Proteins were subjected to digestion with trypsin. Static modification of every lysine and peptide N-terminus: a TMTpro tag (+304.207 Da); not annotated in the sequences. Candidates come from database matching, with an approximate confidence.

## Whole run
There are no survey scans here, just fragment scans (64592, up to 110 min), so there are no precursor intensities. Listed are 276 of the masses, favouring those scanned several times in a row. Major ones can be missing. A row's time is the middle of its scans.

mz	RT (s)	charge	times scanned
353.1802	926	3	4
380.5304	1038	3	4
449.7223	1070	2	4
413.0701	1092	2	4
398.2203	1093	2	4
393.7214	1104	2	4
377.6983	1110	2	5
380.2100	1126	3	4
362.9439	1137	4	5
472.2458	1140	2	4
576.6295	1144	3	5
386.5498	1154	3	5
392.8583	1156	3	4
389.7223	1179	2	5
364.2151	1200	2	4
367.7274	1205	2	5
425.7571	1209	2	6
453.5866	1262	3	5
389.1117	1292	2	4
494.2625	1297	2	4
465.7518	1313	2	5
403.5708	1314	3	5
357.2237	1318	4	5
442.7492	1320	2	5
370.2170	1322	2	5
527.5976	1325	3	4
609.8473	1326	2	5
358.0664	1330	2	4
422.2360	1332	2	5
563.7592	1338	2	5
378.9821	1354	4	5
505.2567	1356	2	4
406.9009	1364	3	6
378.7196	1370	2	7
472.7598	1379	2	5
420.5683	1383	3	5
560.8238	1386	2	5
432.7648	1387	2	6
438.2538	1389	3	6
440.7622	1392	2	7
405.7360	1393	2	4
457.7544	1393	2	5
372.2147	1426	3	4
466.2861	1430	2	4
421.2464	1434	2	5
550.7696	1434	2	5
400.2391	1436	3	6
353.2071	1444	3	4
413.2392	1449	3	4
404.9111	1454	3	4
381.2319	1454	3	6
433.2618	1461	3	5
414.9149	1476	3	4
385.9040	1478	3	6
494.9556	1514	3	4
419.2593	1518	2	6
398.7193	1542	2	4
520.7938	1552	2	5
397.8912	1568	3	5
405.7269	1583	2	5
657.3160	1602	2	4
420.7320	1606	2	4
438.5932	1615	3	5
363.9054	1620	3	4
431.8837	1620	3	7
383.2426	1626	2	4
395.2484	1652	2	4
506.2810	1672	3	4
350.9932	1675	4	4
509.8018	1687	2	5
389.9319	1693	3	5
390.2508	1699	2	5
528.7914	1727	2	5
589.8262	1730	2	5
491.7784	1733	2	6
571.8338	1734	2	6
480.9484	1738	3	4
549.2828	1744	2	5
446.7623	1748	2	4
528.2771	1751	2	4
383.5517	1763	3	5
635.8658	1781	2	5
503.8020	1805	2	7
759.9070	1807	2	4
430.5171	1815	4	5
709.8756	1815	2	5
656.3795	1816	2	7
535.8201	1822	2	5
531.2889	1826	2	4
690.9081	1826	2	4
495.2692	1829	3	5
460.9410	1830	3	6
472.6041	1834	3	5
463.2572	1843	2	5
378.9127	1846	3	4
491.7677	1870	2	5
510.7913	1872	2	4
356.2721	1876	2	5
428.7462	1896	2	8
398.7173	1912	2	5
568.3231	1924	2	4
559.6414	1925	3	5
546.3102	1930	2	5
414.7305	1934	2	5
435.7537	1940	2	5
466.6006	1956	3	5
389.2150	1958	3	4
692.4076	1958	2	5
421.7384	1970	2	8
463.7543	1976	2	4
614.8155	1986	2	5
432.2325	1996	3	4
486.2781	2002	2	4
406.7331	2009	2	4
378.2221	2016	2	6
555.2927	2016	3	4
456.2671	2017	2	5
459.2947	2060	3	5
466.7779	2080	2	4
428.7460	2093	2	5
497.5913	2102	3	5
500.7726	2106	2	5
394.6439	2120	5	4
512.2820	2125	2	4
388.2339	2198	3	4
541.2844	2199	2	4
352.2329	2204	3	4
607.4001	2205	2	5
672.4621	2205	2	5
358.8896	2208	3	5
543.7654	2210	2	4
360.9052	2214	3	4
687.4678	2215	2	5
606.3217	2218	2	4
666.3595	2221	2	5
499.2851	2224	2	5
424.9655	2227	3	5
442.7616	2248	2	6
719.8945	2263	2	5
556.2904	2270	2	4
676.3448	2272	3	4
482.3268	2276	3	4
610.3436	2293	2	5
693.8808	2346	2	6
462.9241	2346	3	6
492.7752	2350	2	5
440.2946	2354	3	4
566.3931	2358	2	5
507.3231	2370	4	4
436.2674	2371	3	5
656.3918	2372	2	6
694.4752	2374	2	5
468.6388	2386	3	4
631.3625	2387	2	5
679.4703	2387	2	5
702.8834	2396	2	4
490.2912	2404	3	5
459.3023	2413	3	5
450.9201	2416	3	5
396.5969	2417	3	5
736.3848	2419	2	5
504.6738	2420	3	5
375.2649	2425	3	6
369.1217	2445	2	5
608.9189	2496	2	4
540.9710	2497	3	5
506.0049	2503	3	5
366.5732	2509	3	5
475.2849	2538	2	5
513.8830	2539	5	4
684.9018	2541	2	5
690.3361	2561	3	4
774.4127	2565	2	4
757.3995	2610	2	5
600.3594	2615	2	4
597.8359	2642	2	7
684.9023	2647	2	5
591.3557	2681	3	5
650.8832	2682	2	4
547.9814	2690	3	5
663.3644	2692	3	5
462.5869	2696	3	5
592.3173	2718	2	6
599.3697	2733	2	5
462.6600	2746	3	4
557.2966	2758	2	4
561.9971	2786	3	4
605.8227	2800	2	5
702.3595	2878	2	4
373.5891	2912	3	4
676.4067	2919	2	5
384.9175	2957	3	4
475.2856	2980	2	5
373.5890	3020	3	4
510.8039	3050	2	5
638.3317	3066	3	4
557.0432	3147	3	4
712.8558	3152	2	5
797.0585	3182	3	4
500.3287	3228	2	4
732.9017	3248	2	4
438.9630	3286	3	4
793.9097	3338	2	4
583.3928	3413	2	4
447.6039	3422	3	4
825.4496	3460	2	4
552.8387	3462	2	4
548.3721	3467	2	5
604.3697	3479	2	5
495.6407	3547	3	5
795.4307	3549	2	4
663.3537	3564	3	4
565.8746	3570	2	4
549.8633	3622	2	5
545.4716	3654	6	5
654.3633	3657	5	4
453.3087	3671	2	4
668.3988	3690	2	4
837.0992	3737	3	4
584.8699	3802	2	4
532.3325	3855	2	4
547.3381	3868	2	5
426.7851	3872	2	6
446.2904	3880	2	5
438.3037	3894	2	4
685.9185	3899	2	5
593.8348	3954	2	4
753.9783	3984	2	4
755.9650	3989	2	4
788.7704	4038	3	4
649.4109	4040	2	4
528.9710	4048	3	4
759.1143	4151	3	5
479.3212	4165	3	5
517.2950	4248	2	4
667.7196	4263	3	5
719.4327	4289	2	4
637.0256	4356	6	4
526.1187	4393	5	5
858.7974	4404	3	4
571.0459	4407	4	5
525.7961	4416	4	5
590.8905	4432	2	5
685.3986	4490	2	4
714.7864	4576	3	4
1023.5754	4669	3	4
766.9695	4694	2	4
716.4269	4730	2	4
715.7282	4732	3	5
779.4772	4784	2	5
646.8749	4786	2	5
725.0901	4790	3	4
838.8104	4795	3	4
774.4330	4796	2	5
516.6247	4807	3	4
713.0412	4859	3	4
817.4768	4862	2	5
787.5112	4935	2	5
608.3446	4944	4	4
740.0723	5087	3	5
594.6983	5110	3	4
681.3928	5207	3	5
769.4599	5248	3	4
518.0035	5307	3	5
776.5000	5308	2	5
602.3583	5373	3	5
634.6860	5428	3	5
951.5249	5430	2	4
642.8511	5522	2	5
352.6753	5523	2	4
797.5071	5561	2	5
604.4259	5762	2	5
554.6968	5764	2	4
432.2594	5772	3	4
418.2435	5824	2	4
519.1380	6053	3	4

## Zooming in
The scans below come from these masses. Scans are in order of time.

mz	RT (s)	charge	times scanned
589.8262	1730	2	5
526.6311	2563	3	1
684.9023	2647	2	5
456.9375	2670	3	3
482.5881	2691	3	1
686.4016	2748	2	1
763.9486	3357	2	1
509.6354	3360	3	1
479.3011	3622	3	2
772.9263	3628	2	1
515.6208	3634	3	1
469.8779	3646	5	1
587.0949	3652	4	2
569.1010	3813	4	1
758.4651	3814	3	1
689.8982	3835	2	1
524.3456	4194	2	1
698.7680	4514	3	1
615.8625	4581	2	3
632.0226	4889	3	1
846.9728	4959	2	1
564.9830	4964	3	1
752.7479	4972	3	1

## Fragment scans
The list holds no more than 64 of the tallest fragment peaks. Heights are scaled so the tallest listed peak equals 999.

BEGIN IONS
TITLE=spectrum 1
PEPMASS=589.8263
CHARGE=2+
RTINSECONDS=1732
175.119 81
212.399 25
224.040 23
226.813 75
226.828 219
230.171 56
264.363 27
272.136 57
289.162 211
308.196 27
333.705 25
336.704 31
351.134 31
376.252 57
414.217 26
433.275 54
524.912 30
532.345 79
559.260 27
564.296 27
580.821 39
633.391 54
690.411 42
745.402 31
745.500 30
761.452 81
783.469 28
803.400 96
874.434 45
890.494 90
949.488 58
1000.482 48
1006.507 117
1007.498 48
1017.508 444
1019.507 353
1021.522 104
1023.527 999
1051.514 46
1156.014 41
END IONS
Fragment annotation: [(175.119, "y1+"), (272.136, "y2-NH3+"), (289.162, "y2+"), (376.252, "b1+"), (433.275, "b2+"), (532.345, "b3+"), (580.821, "parent-H2O++"), (633.391, "b4+"), (690.411, "b5+"), (761.452, "b6+"), (803.400, "y8+"), (890.494, "b7+")]
Interpretation: AGVTGAENR
Assignment confidence: high, 99%
Competing matches: none

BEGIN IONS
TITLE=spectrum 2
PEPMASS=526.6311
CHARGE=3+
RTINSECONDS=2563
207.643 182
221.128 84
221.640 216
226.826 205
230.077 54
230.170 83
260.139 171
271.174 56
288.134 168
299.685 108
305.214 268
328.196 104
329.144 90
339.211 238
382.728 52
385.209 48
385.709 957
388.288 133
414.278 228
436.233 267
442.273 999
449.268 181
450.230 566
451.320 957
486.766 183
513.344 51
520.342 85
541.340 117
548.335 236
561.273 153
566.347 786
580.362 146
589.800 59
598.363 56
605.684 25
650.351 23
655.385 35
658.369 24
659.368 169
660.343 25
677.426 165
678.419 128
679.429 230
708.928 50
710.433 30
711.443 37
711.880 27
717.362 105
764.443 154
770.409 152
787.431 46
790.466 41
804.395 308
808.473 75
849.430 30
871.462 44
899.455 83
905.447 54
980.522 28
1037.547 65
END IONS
Fragment annotation: [(221.640, "b1++"), (230.077, "int(GGD)"), (271.174, "b2++"), (299.685, "b3++"), (305.214, "cleaved tag"), (328.196, "b4++"), (329.144, "int(VGGD)"), (385.709, "b5++"), (414.278, "a1+"), (442.273, "b1+"), (450.230, "b6++"), (451.320, "y1+"), (513.344, "a2+"), (541.340, "b2+"), (548.335, "y2-H2O+"), (566.347, "y2+"), (598.363, "b3+"), (655.385, "b4+"), (679.429, "y3+"), (770.409, "b5+"), (790.466, "y4-H2O+"), (808.473, "y4+"), (871.462, "a6+"), (899.455, "b6+"), (980.522, "y6+"), (1037.547, "y7+")]
Interpretation: HVGGDELDK
Assignment confidence: high, 99%
Competing matches: none

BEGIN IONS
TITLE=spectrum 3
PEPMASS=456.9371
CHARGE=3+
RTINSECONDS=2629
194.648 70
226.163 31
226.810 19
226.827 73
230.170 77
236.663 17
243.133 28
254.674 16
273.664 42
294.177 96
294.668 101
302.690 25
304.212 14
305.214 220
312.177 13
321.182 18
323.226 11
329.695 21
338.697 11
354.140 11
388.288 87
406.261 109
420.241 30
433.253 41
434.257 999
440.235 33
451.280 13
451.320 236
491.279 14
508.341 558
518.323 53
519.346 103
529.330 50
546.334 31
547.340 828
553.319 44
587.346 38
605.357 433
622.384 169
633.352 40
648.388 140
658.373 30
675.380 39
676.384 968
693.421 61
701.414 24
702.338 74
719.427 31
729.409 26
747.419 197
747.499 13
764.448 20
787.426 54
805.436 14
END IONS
Fragment annotation: [(226.163, "y1++"), (243.133, "int(LE)"), (254.674, "y2++"), (305.214, "cleaved tag"), (338.697, "y4-NH3++"), (406.261, "a1+"), (434.257, "b1+"), (451.320, "y1+"), (508.341, "y2+"), (519.346, "a2+"), (529.330, "b2-H2O+"), (547.340, "b2+"), (605.357, "y3-NH3+"), (622.384, "y3+"), (648.388, "a3+"), (658.373, "b3-H2O+"), (676.384, "b3+"), (693.421, "y4+"), (719.427, "a4+"), (729.409, "b4-H2O+"), (747.419, "b4+"), (805.436, "y5-NH3+")]
Interpretation: ELEANGK
Assignment confidence: high, 99%
Competing matches: none

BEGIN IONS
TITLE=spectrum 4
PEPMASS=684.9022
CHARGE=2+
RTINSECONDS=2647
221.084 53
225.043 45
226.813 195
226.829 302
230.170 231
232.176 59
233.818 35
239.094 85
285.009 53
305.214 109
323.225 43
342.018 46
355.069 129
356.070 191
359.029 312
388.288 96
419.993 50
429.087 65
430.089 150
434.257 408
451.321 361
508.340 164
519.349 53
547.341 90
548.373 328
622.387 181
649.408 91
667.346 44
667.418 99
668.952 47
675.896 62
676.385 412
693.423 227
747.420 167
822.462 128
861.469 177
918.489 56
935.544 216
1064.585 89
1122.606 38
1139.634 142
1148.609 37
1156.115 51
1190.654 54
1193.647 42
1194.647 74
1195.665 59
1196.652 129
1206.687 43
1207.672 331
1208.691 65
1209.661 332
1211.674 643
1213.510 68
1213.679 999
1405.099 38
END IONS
Same neutral mass as scan 3, in a different charge state and at about the same time. Shared peaks include that scan's b1+, b2+, b3+, b4+, y1+, y2+, y3+ and y4+.
Fragment annotation: [(305.214, "cleaved tag"), (434.257, "b1+"), (451.321, "y1+"), (508.340, "y2+"), (519.349, "a2+"), (547.341, "b2+"), (622.387, "y3+"), (675.896, "parent-H2O++"), (676.385, "b3+"), (693.423, "y4+"), (747.420, "b4+"), (822.462, "y5+"), (861.469, "b5+"), (918.489, "b6+"), (935.544, "y6+")]
Interpretation: ELEANGK
Assignment confidence: high, 99%
Competing matches: none

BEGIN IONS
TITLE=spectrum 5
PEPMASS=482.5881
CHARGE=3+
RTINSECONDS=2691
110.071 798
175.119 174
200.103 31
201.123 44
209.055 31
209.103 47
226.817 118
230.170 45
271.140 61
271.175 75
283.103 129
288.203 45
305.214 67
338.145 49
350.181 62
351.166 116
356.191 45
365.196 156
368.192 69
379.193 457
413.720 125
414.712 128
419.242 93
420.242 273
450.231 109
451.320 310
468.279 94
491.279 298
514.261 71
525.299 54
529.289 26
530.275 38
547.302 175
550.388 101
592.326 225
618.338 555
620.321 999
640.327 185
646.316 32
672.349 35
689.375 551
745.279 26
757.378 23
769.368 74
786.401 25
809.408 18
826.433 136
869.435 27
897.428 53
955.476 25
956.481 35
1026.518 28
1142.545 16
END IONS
Fragment annotation: [(110.071, "immonium H"), (175.119, "y1+"), (200.103, "int(AQ)"), (209.103, "int(HA)"), (271.140, "int(AAQ)"), (271.175, "y2-NH3+"), (288.203, "y2+"), (305.214, "cleaved tag"), (338.145, "int(AEH)"), (379.193, "b4++"), (413.720, "y7++"), (414.712, "b5++"), (419.242, "y3+"), (420.242, "b1+"), (450.231, "b6++"), (491.279, "b2+"), (514.261, "b7++"), (529.289, "y4-H2O+"), (530.275, "y4-NH3+"), (547.302, "y4+"), (592.326, "a3+"), (618.338, "y5+"), (620.321, "b3+"), (672.349, "y6-NH3+"), (689.375, "y6+"), (757.378, "b4+"), (809.408, "y7-NH3+"), (826.433, "y7+"), (955.476, "y8+"), (1026.518, "y9+")]
Interpretation: DAEHAAQMLR
Assignment confidence: high, 99%
Competing matches: none

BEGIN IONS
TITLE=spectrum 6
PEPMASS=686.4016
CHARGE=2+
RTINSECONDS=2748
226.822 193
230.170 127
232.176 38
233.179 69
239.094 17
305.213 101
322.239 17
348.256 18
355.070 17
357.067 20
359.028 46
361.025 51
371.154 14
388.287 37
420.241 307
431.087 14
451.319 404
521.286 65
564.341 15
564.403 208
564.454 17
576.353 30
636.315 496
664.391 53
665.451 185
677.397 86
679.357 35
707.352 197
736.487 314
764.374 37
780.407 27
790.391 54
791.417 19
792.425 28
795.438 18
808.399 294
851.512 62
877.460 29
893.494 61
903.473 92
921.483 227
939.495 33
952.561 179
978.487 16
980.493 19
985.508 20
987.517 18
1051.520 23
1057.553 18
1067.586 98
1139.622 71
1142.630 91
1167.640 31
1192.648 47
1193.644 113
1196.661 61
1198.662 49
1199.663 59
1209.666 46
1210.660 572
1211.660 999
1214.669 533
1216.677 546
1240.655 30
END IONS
Fragment annotation: [(305.213, "cleaved tag"), (420.241, "b1+"), (451.319, "y1+"), (521.286, "b2+"), (564.403, "y2+"), (636.315, "b3+"), (665.451, "y3+"), (677.397, "parent-H2O++"), (679.357, "a4+"), (707.352, "b4+"), (736.487, "y4+"), (780.407, "a5+"), (790.391, "b5-H2O+"), (808.399, "b5+"), (851.512, "y5+"), (893.494, "a6+"), (903.473, "b6-H2O+"), (921.483, "b6+"), (952.561, "y6+")]
Interpretation: DTDATLK
Assignment confidence: high, 99%
Competing matches: none

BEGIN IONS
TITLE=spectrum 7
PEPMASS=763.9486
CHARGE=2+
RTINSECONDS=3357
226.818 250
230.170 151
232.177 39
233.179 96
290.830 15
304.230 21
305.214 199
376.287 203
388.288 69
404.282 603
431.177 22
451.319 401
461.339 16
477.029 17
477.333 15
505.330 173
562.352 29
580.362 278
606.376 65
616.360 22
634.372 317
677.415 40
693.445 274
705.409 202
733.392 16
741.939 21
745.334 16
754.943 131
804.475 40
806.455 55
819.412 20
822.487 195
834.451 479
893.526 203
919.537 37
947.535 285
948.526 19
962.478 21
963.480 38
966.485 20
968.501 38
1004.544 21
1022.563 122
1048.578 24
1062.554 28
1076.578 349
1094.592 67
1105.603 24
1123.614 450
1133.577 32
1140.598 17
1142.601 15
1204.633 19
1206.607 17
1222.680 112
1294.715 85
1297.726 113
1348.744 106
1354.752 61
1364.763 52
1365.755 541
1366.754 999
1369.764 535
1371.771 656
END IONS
Fragment annotation: [(305.214, "cleaved tag"), (376.287, "a1+"), (404.282, "b1+"), (431.177, "int(TEAE)"), (451.319, "y1+"), (477.333, "a2+"), (505.330, "b2+"), (562.352, "y2-H2O+"), (580.362, "y2+"), (606.376, "a3+"), (616.360, "b3-H2O+"), (634.372, "b3+"), (677.415, "a4+"), (693.445, "y3+"), (705.409, "b4+"), (754.943, "parent-H2O++"), (804.475, "y4-H2O+"), (806.455, "a5+"), (822.487, "y4+"), (834.451, "b5+"), (893.526, "y5+"), (919.537, "a6+"), (947.535, "b6+"), (1022.563, "y6+"), (1048.578, "a7+"), (1076.578, "b7+"), (1105.603, "y7-H2O+"), (1123.614, "y7+")]
Interpretation: VTEAELEK
Assignment confidence: high, 99%
Competing matches: none

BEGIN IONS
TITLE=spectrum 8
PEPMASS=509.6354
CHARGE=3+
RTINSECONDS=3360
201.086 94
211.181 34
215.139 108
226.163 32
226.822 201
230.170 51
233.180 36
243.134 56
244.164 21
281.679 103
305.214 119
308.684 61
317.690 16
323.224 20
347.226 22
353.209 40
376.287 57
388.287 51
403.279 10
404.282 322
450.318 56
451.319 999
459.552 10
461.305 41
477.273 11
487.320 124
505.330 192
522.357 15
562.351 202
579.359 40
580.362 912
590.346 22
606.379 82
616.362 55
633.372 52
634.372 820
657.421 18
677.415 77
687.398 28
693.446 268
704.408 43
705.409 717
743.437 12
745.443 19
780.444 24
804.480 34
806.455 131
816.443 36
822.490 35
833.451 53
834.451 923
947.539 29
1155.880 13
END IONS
The same neutral mass as scan 7, at another charge and at about the same time. Recurring here: that scan's b3+, b4+, b5+, b6+, y1+, y2+, y3+ and y4+.
Fragment annotation: [(201.086, "int(EA)"), (215.139, "int(EL-CO)"), (226.163, "y1++"), (243.134, "int(EL)"), (281.679, "y2-H2O++"), (305.214, "cleaved tag"), (347.226, "y3++"), (376.287, "a1+"), (404.282, "b1+"), (451.319, "y1+"), (487.320, "b2-H2O+"), (505.330, "b2+"), (562.351, "y2-H2O+"), (580.362, "y2+"), (606.379, "a3+"), (616.362, "b3-H2O+"), (634.372, "b3+"), (677.415, "a4+"), (687.398, "b4-H2O+"), (693.446, "y3+"), (705.409, "b4+"), (804.480, "y4-H2O+"), (806.455, "a5+"), (816.443, "b5-H2O+"), (822.490, "y4+"), (834.451, "b5+"), (947.539, "b6+")]
Interpretation: VTEAELEK
Assignment confidence: high, 99%
Competing matches: none

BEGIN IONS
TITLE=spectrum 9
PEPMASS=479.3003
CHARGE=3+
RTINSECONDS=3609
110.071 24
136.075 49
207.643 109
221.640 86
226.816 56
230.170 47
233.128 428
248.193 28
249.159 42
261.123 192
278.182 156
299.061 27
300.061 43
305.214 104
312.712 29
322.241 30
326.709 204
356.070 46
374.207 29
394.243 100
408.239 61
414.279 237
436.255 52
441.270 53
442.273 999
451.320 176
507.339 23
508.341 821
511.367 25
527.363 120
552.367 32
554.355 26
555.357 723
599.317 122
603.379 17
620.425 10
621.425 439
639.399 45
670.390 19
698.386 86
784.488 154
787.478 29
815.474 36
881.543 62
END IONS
Fragment annotation: [(110.071, "immonium H"), (136.075, "immonium Y"), (221.640, "b1++"), (233.128, "int(PY-CO)"), (261.123, "int(PY)"), (278.182, "b2++"), (305.214, "cleaved tag"), (326.709, "b3++"), (374.207, "int(LPY)"), (408.239, "b4++"), (414.279, "a1+"), (441.270, "y5++"), (442.273, "b1+"), (451.320, "y1+"), (508.341, "y2+"), (527.363, "a2+"), (555.357, "b2+"), (621.425, "y3+"), (784.488, "y4+"), (787.478, "a4+"), (815.474, "b4+"), (881.543, "y5+")]
Interpretation: HLPYIGK
Assignment confidence: high, 99%
Competing matches: none

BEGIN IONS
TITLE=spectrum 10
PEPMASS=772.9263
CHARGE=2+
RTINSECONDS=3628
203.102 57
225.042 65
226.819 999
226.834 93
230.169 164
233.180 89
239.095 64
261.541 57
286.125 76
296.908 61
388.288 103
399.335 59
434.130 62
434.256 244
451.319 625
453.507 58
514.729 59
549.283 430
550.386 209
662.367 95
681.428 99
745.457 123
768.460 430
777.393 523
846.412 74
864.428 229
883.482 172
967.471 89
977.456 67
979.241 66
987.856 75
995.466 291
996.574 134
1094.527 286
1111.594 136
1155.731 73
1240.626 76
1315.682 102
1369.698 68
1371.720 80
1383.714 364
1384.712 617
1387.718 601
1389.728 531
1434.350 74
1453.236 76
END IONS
Fragment annotation: [(434.256, "b1+"), (451.319, "y1+"), (549.283, "b2+"), (550.386, "y2+"), (662.367, "b3+"), (681.428, "y3+"), (768.460, "y4+"), (777.393, "b4+"), (846.412, "b5-H2O+"), (864.428, "b5+"), (883.482, "y5+"), (967.471, "a6+"), (977.456, "b6-H2O+"), (995.466, "b6+"), (996.574, "y6+"), (1094.527, "b7+"), (1111.594, "y7+")]
Interpretation: EDIDSMVK
Assignment confidence: high, 99%
Competing matches: none

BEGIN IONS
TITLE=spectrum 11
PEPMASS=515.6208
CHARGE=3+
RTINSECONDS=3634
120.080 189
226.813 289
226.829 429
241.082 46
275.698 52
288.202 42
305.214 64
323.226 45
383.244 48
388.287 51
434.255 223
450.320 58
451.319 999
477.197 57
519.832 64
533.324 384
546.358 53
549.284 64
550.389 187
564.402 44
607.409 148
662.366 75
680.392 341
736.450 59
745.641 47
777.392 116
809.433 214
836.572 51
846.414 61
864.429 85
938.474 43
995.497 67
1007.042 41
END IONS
Same neutral mass as scan 10, in a different charge state and at about the same time. Recurring here: that scan's b1+, b2+, b3+, b4+, b5+, y1+ and y2+.
Fragment annotation: [(275.698, "y2++"), (305.214, "cleaved tag"), (434.255, "b1+"), (451.319, "y1+"), (549.284, "b2+"), (550.389, "y2+"), (662.366, "b3+"), (777.392, "b4+"), (846.414, "b5-H2O+"), (864.429, "b5+")]
Interpretation: EDIDSMVK
Assignment confidence: high, 99%
Competing matches: none

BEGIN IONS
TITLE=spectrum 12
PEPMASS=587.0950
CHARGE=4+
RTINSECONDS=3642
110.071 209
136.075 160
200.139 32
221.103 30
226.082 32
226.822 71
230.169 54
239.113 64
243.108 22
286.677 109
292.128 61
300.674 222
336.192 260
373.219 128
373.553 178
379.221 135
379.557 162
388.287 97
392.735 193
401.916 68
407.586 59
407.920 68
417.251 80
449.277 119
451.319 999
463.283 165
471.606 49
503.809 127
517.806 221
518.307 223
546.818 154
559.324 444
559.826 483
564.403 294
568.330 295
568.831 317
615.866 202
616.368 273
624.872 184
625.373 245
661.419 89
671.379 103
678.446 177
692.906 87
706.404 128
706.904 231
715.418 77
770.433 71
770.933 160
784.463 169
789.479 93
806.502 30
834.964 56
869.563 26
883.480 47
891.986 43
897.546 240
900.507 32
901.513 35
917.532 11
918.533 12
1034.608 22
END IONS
Fragment annotation: [(110.071, "immonium H"), (136.075, "immonium Y"), (221.103, "int(HT-H2O)"), (239.113, "int(HT)"), (243.108, "int(QN)"), (292.128, "int(YQ)"), (300.674, "b3++"), (336.192, "b4++"), (379.221, "b8+++"), (379.557, "b8+++ isotope"), (392.735, "b5++"), (449.277, "b6++"), (451.319, "y1+"), (463.283, "b2+"), (517.806, "b7++"), (518.307, "b7++ isotope"), (559.324, "b8-H2O++"), (559.826, "b8-H2O++ isotope"), (564.403, "y2+"), (568.330, "b8++"), (568.831, "b8++ isotope"), (615.866, "b9-H2O++"), (616.368, "b9-H2O++ isotope"), (624.872, "b9++"), (625.373, "b9++ isotope"), (661.419, "y3-NH3+"), (671.379, "b4+"), (678.446, "y3+"), (706.404, "b10++"), (770.433, "b11++"), (784.463, "b5+"), (789.479, "y4-NH3+"), (806.502, "y4+"), (897.546, "b6+"), (917.532, "y5-NH3+"), (918.533, "y5-NH3+ isotope"), (1034.608, "b7+")]
Interpretation: TGHALLHTLYQQNLK
Assignment confidence: high, 99%
Competing matches: none

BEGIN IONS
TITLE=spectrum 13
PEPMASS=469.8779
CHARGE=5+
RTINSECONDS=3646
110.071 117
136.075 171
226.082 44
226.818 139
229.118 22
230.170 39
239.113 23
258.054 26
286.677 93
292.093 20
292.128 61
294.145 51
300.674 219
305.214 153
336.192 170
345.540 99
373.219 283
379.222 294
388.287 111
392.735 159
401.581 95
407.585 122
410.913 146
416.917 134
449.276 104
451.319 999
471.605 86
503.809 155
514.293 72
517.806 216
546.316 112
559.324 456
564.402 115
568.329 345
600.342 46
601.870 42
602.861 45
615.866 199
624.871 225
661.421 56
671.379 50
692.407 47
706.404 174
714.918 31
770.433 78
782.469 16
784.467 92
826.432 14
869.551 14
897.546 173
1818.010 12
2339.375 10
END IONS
Same neutral mass as scan 12, in a different charge state and at about the same time. Shared peaks include that scan's b7++, b8++, b8+++, b9++, b10++, b11++, y1+ and y2+.
Fragment annotation: [(110.071, "immonium H"), (136.075, "immonium Y"), (239.113, "int(HT)"), (292.128, "int(YQ)"), (300.674, "b3++"), (305.214, "cleaved tag"), (336.192, "b4++"), (345.540, "b7+++"), (379.222, "b8+++"), (392.735, "b5++"), (416.917, "b9+++"), (449.276, "b6++"), (451.319, "y1+"), (517.806, "b7++"), (559.324, "b8-H2O++"), (564.402, "y2+"), (568.329, "b8++"), (600.342, "b3+"), (615.866, "b9-H2O++"), (624.871, "b9++"), (661.421, "y3-NH3+"), (671.379, "b4+"), (706.404, "b10++"), (770.433, "b11++"), (784.467, "b5+"), (869.551, "a6+"), (897.546, "b6+")]
Interpretation: TGHALLHTLYQQNLK
Assignment confidence: high, 99%
Competing matches: none

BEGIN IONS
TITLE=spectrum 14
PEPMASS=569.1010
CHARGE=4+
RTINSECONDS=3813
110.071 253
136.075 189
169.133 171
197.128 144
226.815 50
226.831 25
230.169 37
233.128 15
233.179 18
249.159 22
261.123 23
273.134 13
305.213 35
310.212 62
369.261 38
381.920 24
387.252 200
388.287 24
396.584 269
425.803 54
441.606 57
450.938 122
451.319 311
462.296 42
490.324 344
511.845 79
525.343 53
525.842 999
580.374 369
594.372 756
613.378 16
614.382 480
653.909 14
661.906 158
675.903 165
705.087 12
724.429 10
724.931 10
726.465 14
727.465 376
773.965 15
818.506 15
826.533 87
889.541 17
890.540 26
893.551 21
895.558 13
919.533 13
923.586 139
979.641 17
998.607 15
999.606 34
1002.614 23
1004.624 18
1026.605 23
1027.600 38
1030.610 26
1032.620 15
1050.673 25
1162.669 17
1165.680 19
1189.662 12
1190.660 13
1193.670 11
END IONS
Fragment annotation: [(110.071, "immonium H"), (136.075, "immonium Y"), (169.133, "int(PV-CO)"), (197.128, "int(PV)"), (233.128, "int(YP-CO)"), (261.123, "int(YP)"), (305.213, "cleaved tag"), (310.212, "int(PVL)"), (369.261, "b1++"), (396.584, "b5+++"), (425.803, "b2++"), (450.938, "b6+++"), (451.319, "y1+"), (462.296, "y5++"), (490.324, "b3++"), (525.842, "b4++"), (594.372, "b5++"), (614.382, "y2+"), (675.903, "b6++"), (724.429, "b7++"), (724.931, "b7++ isotope"), (727.465, "y3+"), (773.965, "b8++"), (826.533, "y4+"), (923.586, "y5+"), (979.641, "b3+"), (1050.673, "b4+")]
Interpretation: KLEAHYPVLYK
Assignment confidence: high, 99%
Competing matches: none

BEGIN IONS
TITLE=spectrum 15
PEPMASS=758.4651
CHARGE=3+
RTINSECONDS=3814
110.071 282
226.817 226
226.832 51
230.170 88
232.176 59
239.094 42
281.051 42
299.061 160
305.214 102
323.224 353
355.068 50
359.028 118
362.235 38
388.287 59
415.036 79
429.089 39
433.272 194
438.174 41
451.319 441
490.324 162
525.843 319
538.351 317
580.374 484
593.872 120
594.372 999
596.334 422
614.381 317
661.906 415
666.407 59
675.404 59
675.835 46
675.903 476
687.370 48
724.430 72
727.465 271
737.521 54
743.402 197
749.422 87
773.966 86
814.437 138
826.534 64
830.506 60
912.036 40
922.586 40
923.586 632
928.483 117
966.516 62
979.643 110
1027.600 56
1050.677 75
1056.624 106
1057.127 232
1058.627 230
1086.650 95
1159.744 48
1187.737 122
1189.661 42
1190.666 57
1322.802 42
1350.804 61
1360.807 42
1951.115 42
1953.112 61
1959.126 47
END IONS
Same neutral mass as scan 14, at another charge and at about the same time. Shared peaks include that scan's b6++, b7++, b8++, y1+, y2+, y3+, y4+ and y5+.
Fragment annotation: [(110.071, "immonium H"), (305.214, "cleaved tag"), (451.319, "y1+"), (490.324, "b3++"), (525.843, "b4++"), (594.372, "b5++"), (614.381, "y2+"), (675.903, "b6++"), (724.430, "b7++"), (727.465, "y3+"), (737.521, "b1+"), (773.966, "b8++"), (826.534, "y4+"), (830.506, "b9++"), (912.036, "b10++"), (923.586, "y5+"), (979.643, "b3+"), (1050.677, "b4+"), (1086.650, "y6+"), (1159.744, "a5+"), (1187.737, "b5+"), (1322.802, "a6+"), (1350.804, "b6+")]
Interpretation: KLEAHYPVLYK
Assignment confidence: high, 99%
Competing matches: none

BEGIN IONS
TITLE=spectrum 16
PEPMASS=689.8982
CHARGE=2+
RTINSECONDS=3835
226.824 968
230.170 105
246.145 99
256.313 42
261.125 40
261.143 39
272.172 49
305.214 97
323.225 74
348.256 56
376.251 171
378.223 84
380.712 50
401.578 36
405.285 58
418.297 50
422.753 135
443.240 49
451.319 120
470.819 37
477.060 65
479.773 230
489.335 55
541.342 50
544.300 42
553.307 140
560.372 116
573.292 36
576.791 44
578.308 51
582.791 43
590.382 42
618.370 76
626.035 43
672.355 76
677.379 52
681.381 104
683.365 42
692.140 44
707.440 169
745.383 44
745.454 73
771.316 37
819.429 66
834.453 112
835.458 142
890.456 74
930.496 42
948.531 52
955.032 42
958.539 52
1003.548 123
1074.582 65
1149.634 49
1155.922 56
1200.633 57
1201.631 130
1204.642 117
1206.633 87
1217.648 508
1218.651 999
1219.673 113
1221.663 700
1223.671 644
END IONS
Fragment annotation: [(305.214, "cleaved tag"), (348.256, "a1+"), (376.251, "b1+"), (422.753, "b5++"), (479.773, "b6++"), (489.335, "b2+"), (544.300, "b7-H2O++"), (553.307, "b7++"), (560.372, "b3+"), (672.355, "y5+"), (681.381, "parent-NH3++"), (707.440, "b4+"), (819.429, "y6+"), (890.456, "y7+"), (958.539, "b6+"), (1003.548, "y8+")]
Interpretation: ALAFHNFVR
Assignment confidence: high, 99%
Competing matches: none

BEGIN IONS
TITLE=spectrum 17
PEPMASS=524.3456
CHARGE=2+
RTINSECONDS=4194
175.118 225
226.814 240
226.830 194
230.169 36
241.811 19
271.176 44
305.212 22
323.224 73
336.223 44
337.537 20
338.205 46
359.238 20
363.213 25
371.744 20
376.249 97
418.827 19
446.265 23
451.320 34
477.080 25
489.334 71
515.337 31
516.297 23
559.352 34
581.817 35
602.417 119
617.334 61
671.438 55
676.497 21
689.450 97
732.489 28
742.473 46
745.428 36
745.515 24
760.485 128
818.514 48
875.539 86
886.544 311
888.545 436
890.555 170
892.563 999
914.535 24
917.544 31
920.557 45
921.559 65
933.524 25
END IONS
Fragment annotation: [(175.118, "y1+"), (271.176, "y2-NH3+"), (305.212, "cleaved tag"), (359.238, "y3+"), (376.249, "b1+"), (446.265, "y4+"), (489.334, "b2+"), (515.337, "parent-H2O++"), (559.352, "y5+"), (602.417, "b3+"), (671.438, "b4-H2O+"), (689.450, "b4+"), (732.489, "a5+"), (742.473, "b5-H2O+"), (760.485, "b5+")]
Interpretation: AILSALR
Assignment confidence: fairly high, 90%
Competing matches: none

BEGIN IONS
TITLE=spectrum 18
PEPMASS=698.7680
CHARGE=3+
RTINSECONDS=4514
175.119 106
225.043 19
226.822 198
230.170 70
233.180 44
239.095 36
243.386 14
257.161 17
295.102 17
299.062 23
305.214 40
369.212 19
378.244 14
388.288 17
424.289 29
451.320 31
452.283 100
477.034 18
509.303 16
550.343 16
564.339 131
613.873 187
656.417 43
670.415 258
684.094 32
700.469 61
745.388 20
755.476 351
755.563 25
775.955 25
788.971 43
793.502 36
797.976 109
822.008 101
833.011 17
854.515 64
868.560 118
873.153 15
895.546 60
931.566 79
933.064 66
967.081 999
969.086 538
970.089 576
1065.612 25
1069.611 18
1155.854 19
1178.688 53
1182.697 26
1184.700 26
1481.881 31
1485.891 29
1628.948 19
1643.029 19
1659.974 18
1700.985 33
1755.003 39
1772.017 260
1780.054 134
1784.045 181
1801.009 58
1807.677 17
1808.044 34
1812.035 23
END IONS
Fragment annotation: [(175.119, "y1+"), (257.161, "y2-NH3+"), (305.214, "cleaved tag"), (369.212, "int(LPGT)"), (378.244, "y7++"), (424.289, "a1+"), (452.283, "b1+"), (509.303, "b2+"), (564.339, "b5++"), (613.873, "b6++"), (670.415, "b7++"), (700.469, "y10++"), (755.476, "y7+"), (788.971, "b10-H2O++"), (793.502, "y12++"), (797.976, "b10++"), (822.008, "y13++"), (854.515, "b11++"), (868.560, "y8+"), (1643.029, "y13+")]
Interpretation: FGGEKVLPGTIIVR
Assignment confidence: high, 99%
Competing matches: none

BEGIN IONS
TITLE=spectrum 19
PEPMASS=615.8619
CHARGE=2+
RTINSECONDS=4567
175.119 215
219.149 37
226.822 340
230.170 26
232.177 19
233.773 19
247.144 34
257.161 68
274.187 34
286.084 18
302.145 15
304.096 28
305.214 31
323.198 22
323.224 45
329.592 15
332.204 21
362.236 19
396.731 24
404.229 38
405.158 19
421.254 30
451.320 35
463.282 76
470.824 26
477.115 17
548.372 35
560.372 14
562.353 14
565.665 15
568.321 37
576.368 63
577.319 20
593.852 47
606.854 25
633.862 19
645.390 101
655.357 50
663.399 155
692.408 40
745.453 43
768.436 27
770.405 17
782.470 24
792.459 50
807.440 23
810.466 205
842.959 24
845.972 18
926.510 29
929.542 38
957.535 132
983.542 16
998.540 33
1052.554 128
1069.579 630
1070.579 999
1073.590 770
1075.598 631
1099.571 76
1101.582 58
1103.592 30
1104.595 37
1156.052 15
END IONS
Fragment annotation: [(175.119, "y1+"), (257.161, "y2-NH3+"), (274.187, "y2+"), (305.214, "cleaved tag"), (362.236, "b1+"), (404.229, "y3-NH3+"), (421.254, "y3+"), (463.282, "b2+"), (548.372, "a3+"), (568.321, "y4+"), (576.368, "b3+"), (606.854, "parent-H2O++"), (645.390, "b4-H2O+"), (655.357, "y5+"), (663.399, "b4+"), (768.436, "y6+"), (782.470, "a5+"), (792.459, "b5-H2O+"), (810.466, "b5+"), (929.542, "a6+"), (957.535, "b6+")]
Interpretation: GTISFFVR
Assignment confidence: high, 99%
Competing matches: none

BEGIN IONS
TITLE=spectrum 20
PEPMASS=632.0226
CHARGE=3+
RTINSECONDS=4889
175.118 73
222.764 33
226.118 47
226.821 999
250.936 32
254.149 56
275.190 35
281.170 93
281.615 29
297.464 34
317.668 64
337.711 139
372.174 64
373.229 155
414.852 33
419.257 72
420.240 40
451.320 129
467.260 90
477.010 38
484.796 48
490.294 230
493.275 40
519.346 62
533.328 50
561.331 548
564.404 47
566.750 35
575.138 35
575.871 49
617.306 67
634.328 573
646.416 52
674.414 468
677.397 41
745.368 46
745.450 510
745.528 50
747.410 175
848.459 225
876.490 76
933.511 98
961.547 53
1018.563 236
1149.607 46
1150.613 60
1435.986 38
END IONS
Fragment annotation: [(175.118, "y1+"), (226.118, "int(PQ)"), (317.668, "y5++"), (419.257, "b1+"), (490.294, "b2+"), (561.331, "b3+"), (617.306, "y5-NH3+"), (634.328, "y5+"), (646.416, "a4+"), (674.414, "b4+"), (745.450, "b5+"), (747.410, "y6+"), (848.459, "y7+"), (876.490, "b6+"), (933.511, "b7+"), (961.547, "y8+"), (1018.563, "y9+"), (1149.607, "y10+"), (1150.613, "y10+ isotope")]
Interpretation: NAALAMGLTLPQAYR
Assignment confidence: high, 99%
Competing matches: none

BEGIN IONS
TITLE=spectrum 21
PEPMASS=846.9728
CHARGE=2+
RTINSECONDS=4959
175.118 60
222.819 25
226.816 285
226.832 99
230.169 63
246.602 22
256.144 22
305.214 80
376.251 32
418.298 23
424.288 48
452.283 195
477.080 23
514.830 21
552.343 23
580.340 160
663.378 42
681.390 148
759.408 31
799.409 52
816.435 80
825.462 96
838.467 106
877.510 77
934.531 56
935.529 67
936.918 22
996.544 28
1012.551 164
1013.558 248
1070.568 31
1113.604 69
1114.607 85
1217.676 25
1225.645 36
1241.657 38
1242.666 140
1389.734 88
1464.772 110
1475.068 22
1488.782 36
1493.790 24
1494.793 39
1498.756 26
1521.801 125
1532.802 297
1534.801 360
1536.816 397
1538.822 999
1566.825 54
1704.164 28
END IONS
Fragment annotation: [(175.118, "y1+"), (305.214, "cleaved tag"), (424.288, "a1+"), (452.283, "b1+"), (552.343, "a2+"), (580.340, "b2+"), (663.378, "b3-H2O+"), (681.390, "b3+"), (759.408, "y6+"), (799.409, "y7-NH3+"), (816.435, "y7+"), (838.467, "parent-NH3++"), (877.510, "b5+"), (934.531, "b6+"), (935.529, "b6+ isotope"), (1012.551, "y9+"), (1013.558, "b7-H2O+"), (1113.604, "y10+"), (1114.607, "y10+ isotope"), (1217.676, "b8+"), (1241.657, "y11+")]
Interpretation: FQTPVGPWSLTR
Assignment confidence: high, 99%
Competing matches: none

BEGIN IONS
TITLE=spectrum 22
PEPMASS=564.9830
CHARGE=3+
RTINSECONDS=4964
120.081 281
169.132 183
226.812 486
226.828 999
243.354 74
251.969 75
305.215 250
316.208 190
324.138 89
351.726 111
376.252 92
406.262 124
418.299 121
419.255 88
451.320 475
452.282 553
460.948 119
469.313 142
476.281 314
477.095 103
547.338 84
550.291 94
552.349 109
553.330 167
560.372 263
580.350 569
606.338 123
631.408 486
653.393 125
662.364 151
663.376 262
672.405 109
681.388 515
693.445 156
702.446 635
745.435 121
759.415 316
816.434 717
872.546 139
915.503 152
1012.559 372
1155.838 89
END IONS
Same neutral mass as scan 21, in a different charge state and at about the same time. The peaks in common include scan 21's b1+, b3+, y6+, y7+ and y9+.
Fragment annotation: [(120.081, "immonium F"), (305.215, "cleaved tag"), (452.282, "b1+"), (476.281, "y4+"), (552.349, "a2+"), (653.393, "a3+"), (662.364, "y5+"), (663.376, "b3-H2O+"), (681.388, "b3+"), (759.415, "y6+"), (816.434, "y7+"), (915.503, "y8+"), (1012.559, "y9+")]
Interpretation: FQTPVGPWSLTR
Assignment confidence: high, 99%
Competing matches: none
Another precursor seems to contribute: ALAAALGQIEK [z=3] - y1+ 451.320, b3+ 560.372, b4+ 631.408, y3+ 693.445, b5+ 702.446, b7+ 872.546

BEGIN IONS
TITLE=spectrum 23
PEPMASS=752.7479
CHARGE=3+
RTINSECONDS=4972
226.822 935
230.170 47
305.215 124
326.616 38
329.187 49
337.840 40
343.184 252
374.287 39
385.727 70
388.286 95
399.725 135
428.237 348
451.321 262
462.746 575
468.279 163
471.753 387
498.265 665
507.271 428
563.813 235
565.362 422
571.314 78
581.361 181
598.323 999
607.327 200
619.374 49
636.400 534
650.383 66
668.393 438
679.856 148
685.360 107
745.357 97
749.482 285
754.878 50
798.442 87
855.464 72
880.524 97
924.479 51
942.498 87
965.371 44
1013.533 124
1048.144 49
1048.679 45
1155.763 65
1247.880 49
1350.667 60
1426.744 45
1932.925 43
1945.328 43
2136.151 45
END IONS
Fragment annotation: [(305.215, "cleaved tag"), (343.184, "b3++"), (399.725, "b4++"), (428.237, "b5++"), (451.321, "y1+"), (462.746, "b6-H2O++"), (471.753, "b6++"), (498.265, "b7-H2O++"), (507.271, "b7++"), (563.813, "b8++"), (565.362, "y2+"), (571.314, "b2+"), (598.323, "b9-H2O++"), (607.327, "b9++"), (619.374, "y3-NH3+"), (636.400, "y3+"), (679.856, "b10-H2O++"), (685.360, "b3+"), (749.482, "y4+"), (798.442, "b4+"), (855.464, "b5+"), (880.524, "y5+"), (924.479, "b6-H2O+"), (942.498, "b6+"), (1013.533, "b7+")]
Interpretation: HENLGSALSYMLANK
Assignment confidence: high, 99%
Competing matches: none

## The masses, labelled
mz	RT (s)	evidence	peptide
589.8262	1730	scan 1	AGVTGAENR
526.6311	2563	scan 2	HVGGDELDK
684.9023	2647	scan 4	ELEANGK
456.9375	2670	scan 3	ELEANGK
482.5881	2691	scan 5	DAEHAAQMLR
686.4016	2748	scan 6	DTDATLK
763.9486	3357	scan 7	VTEAELEK
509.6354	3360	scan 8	VTEAELEK
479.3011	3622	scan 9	HLPYIGK
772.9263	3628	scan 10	EDIDSMVK
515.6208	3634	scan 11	EDIDSMVK
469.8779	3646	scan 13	TGHALLHTLYQQNLK
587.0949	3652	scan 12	TGHALLHTLYQQNLK
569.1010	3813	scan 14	KLEAHYPVLYK
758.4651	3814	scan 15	KLEAHYPVLYK
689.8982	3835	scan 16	ALAFHNFVR
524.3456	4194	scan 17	AILSALR
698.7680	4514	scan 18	FGGEKVLPGTIIVR
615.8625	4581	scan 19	GTISFFVR
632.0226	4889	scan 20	NAALAMGLTLPQAYR
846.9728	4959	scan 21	FQTPVGPWSLTR
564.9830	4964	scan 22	FQTPVGPWSLTR
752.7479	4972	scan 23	HENLGSALSYMLANK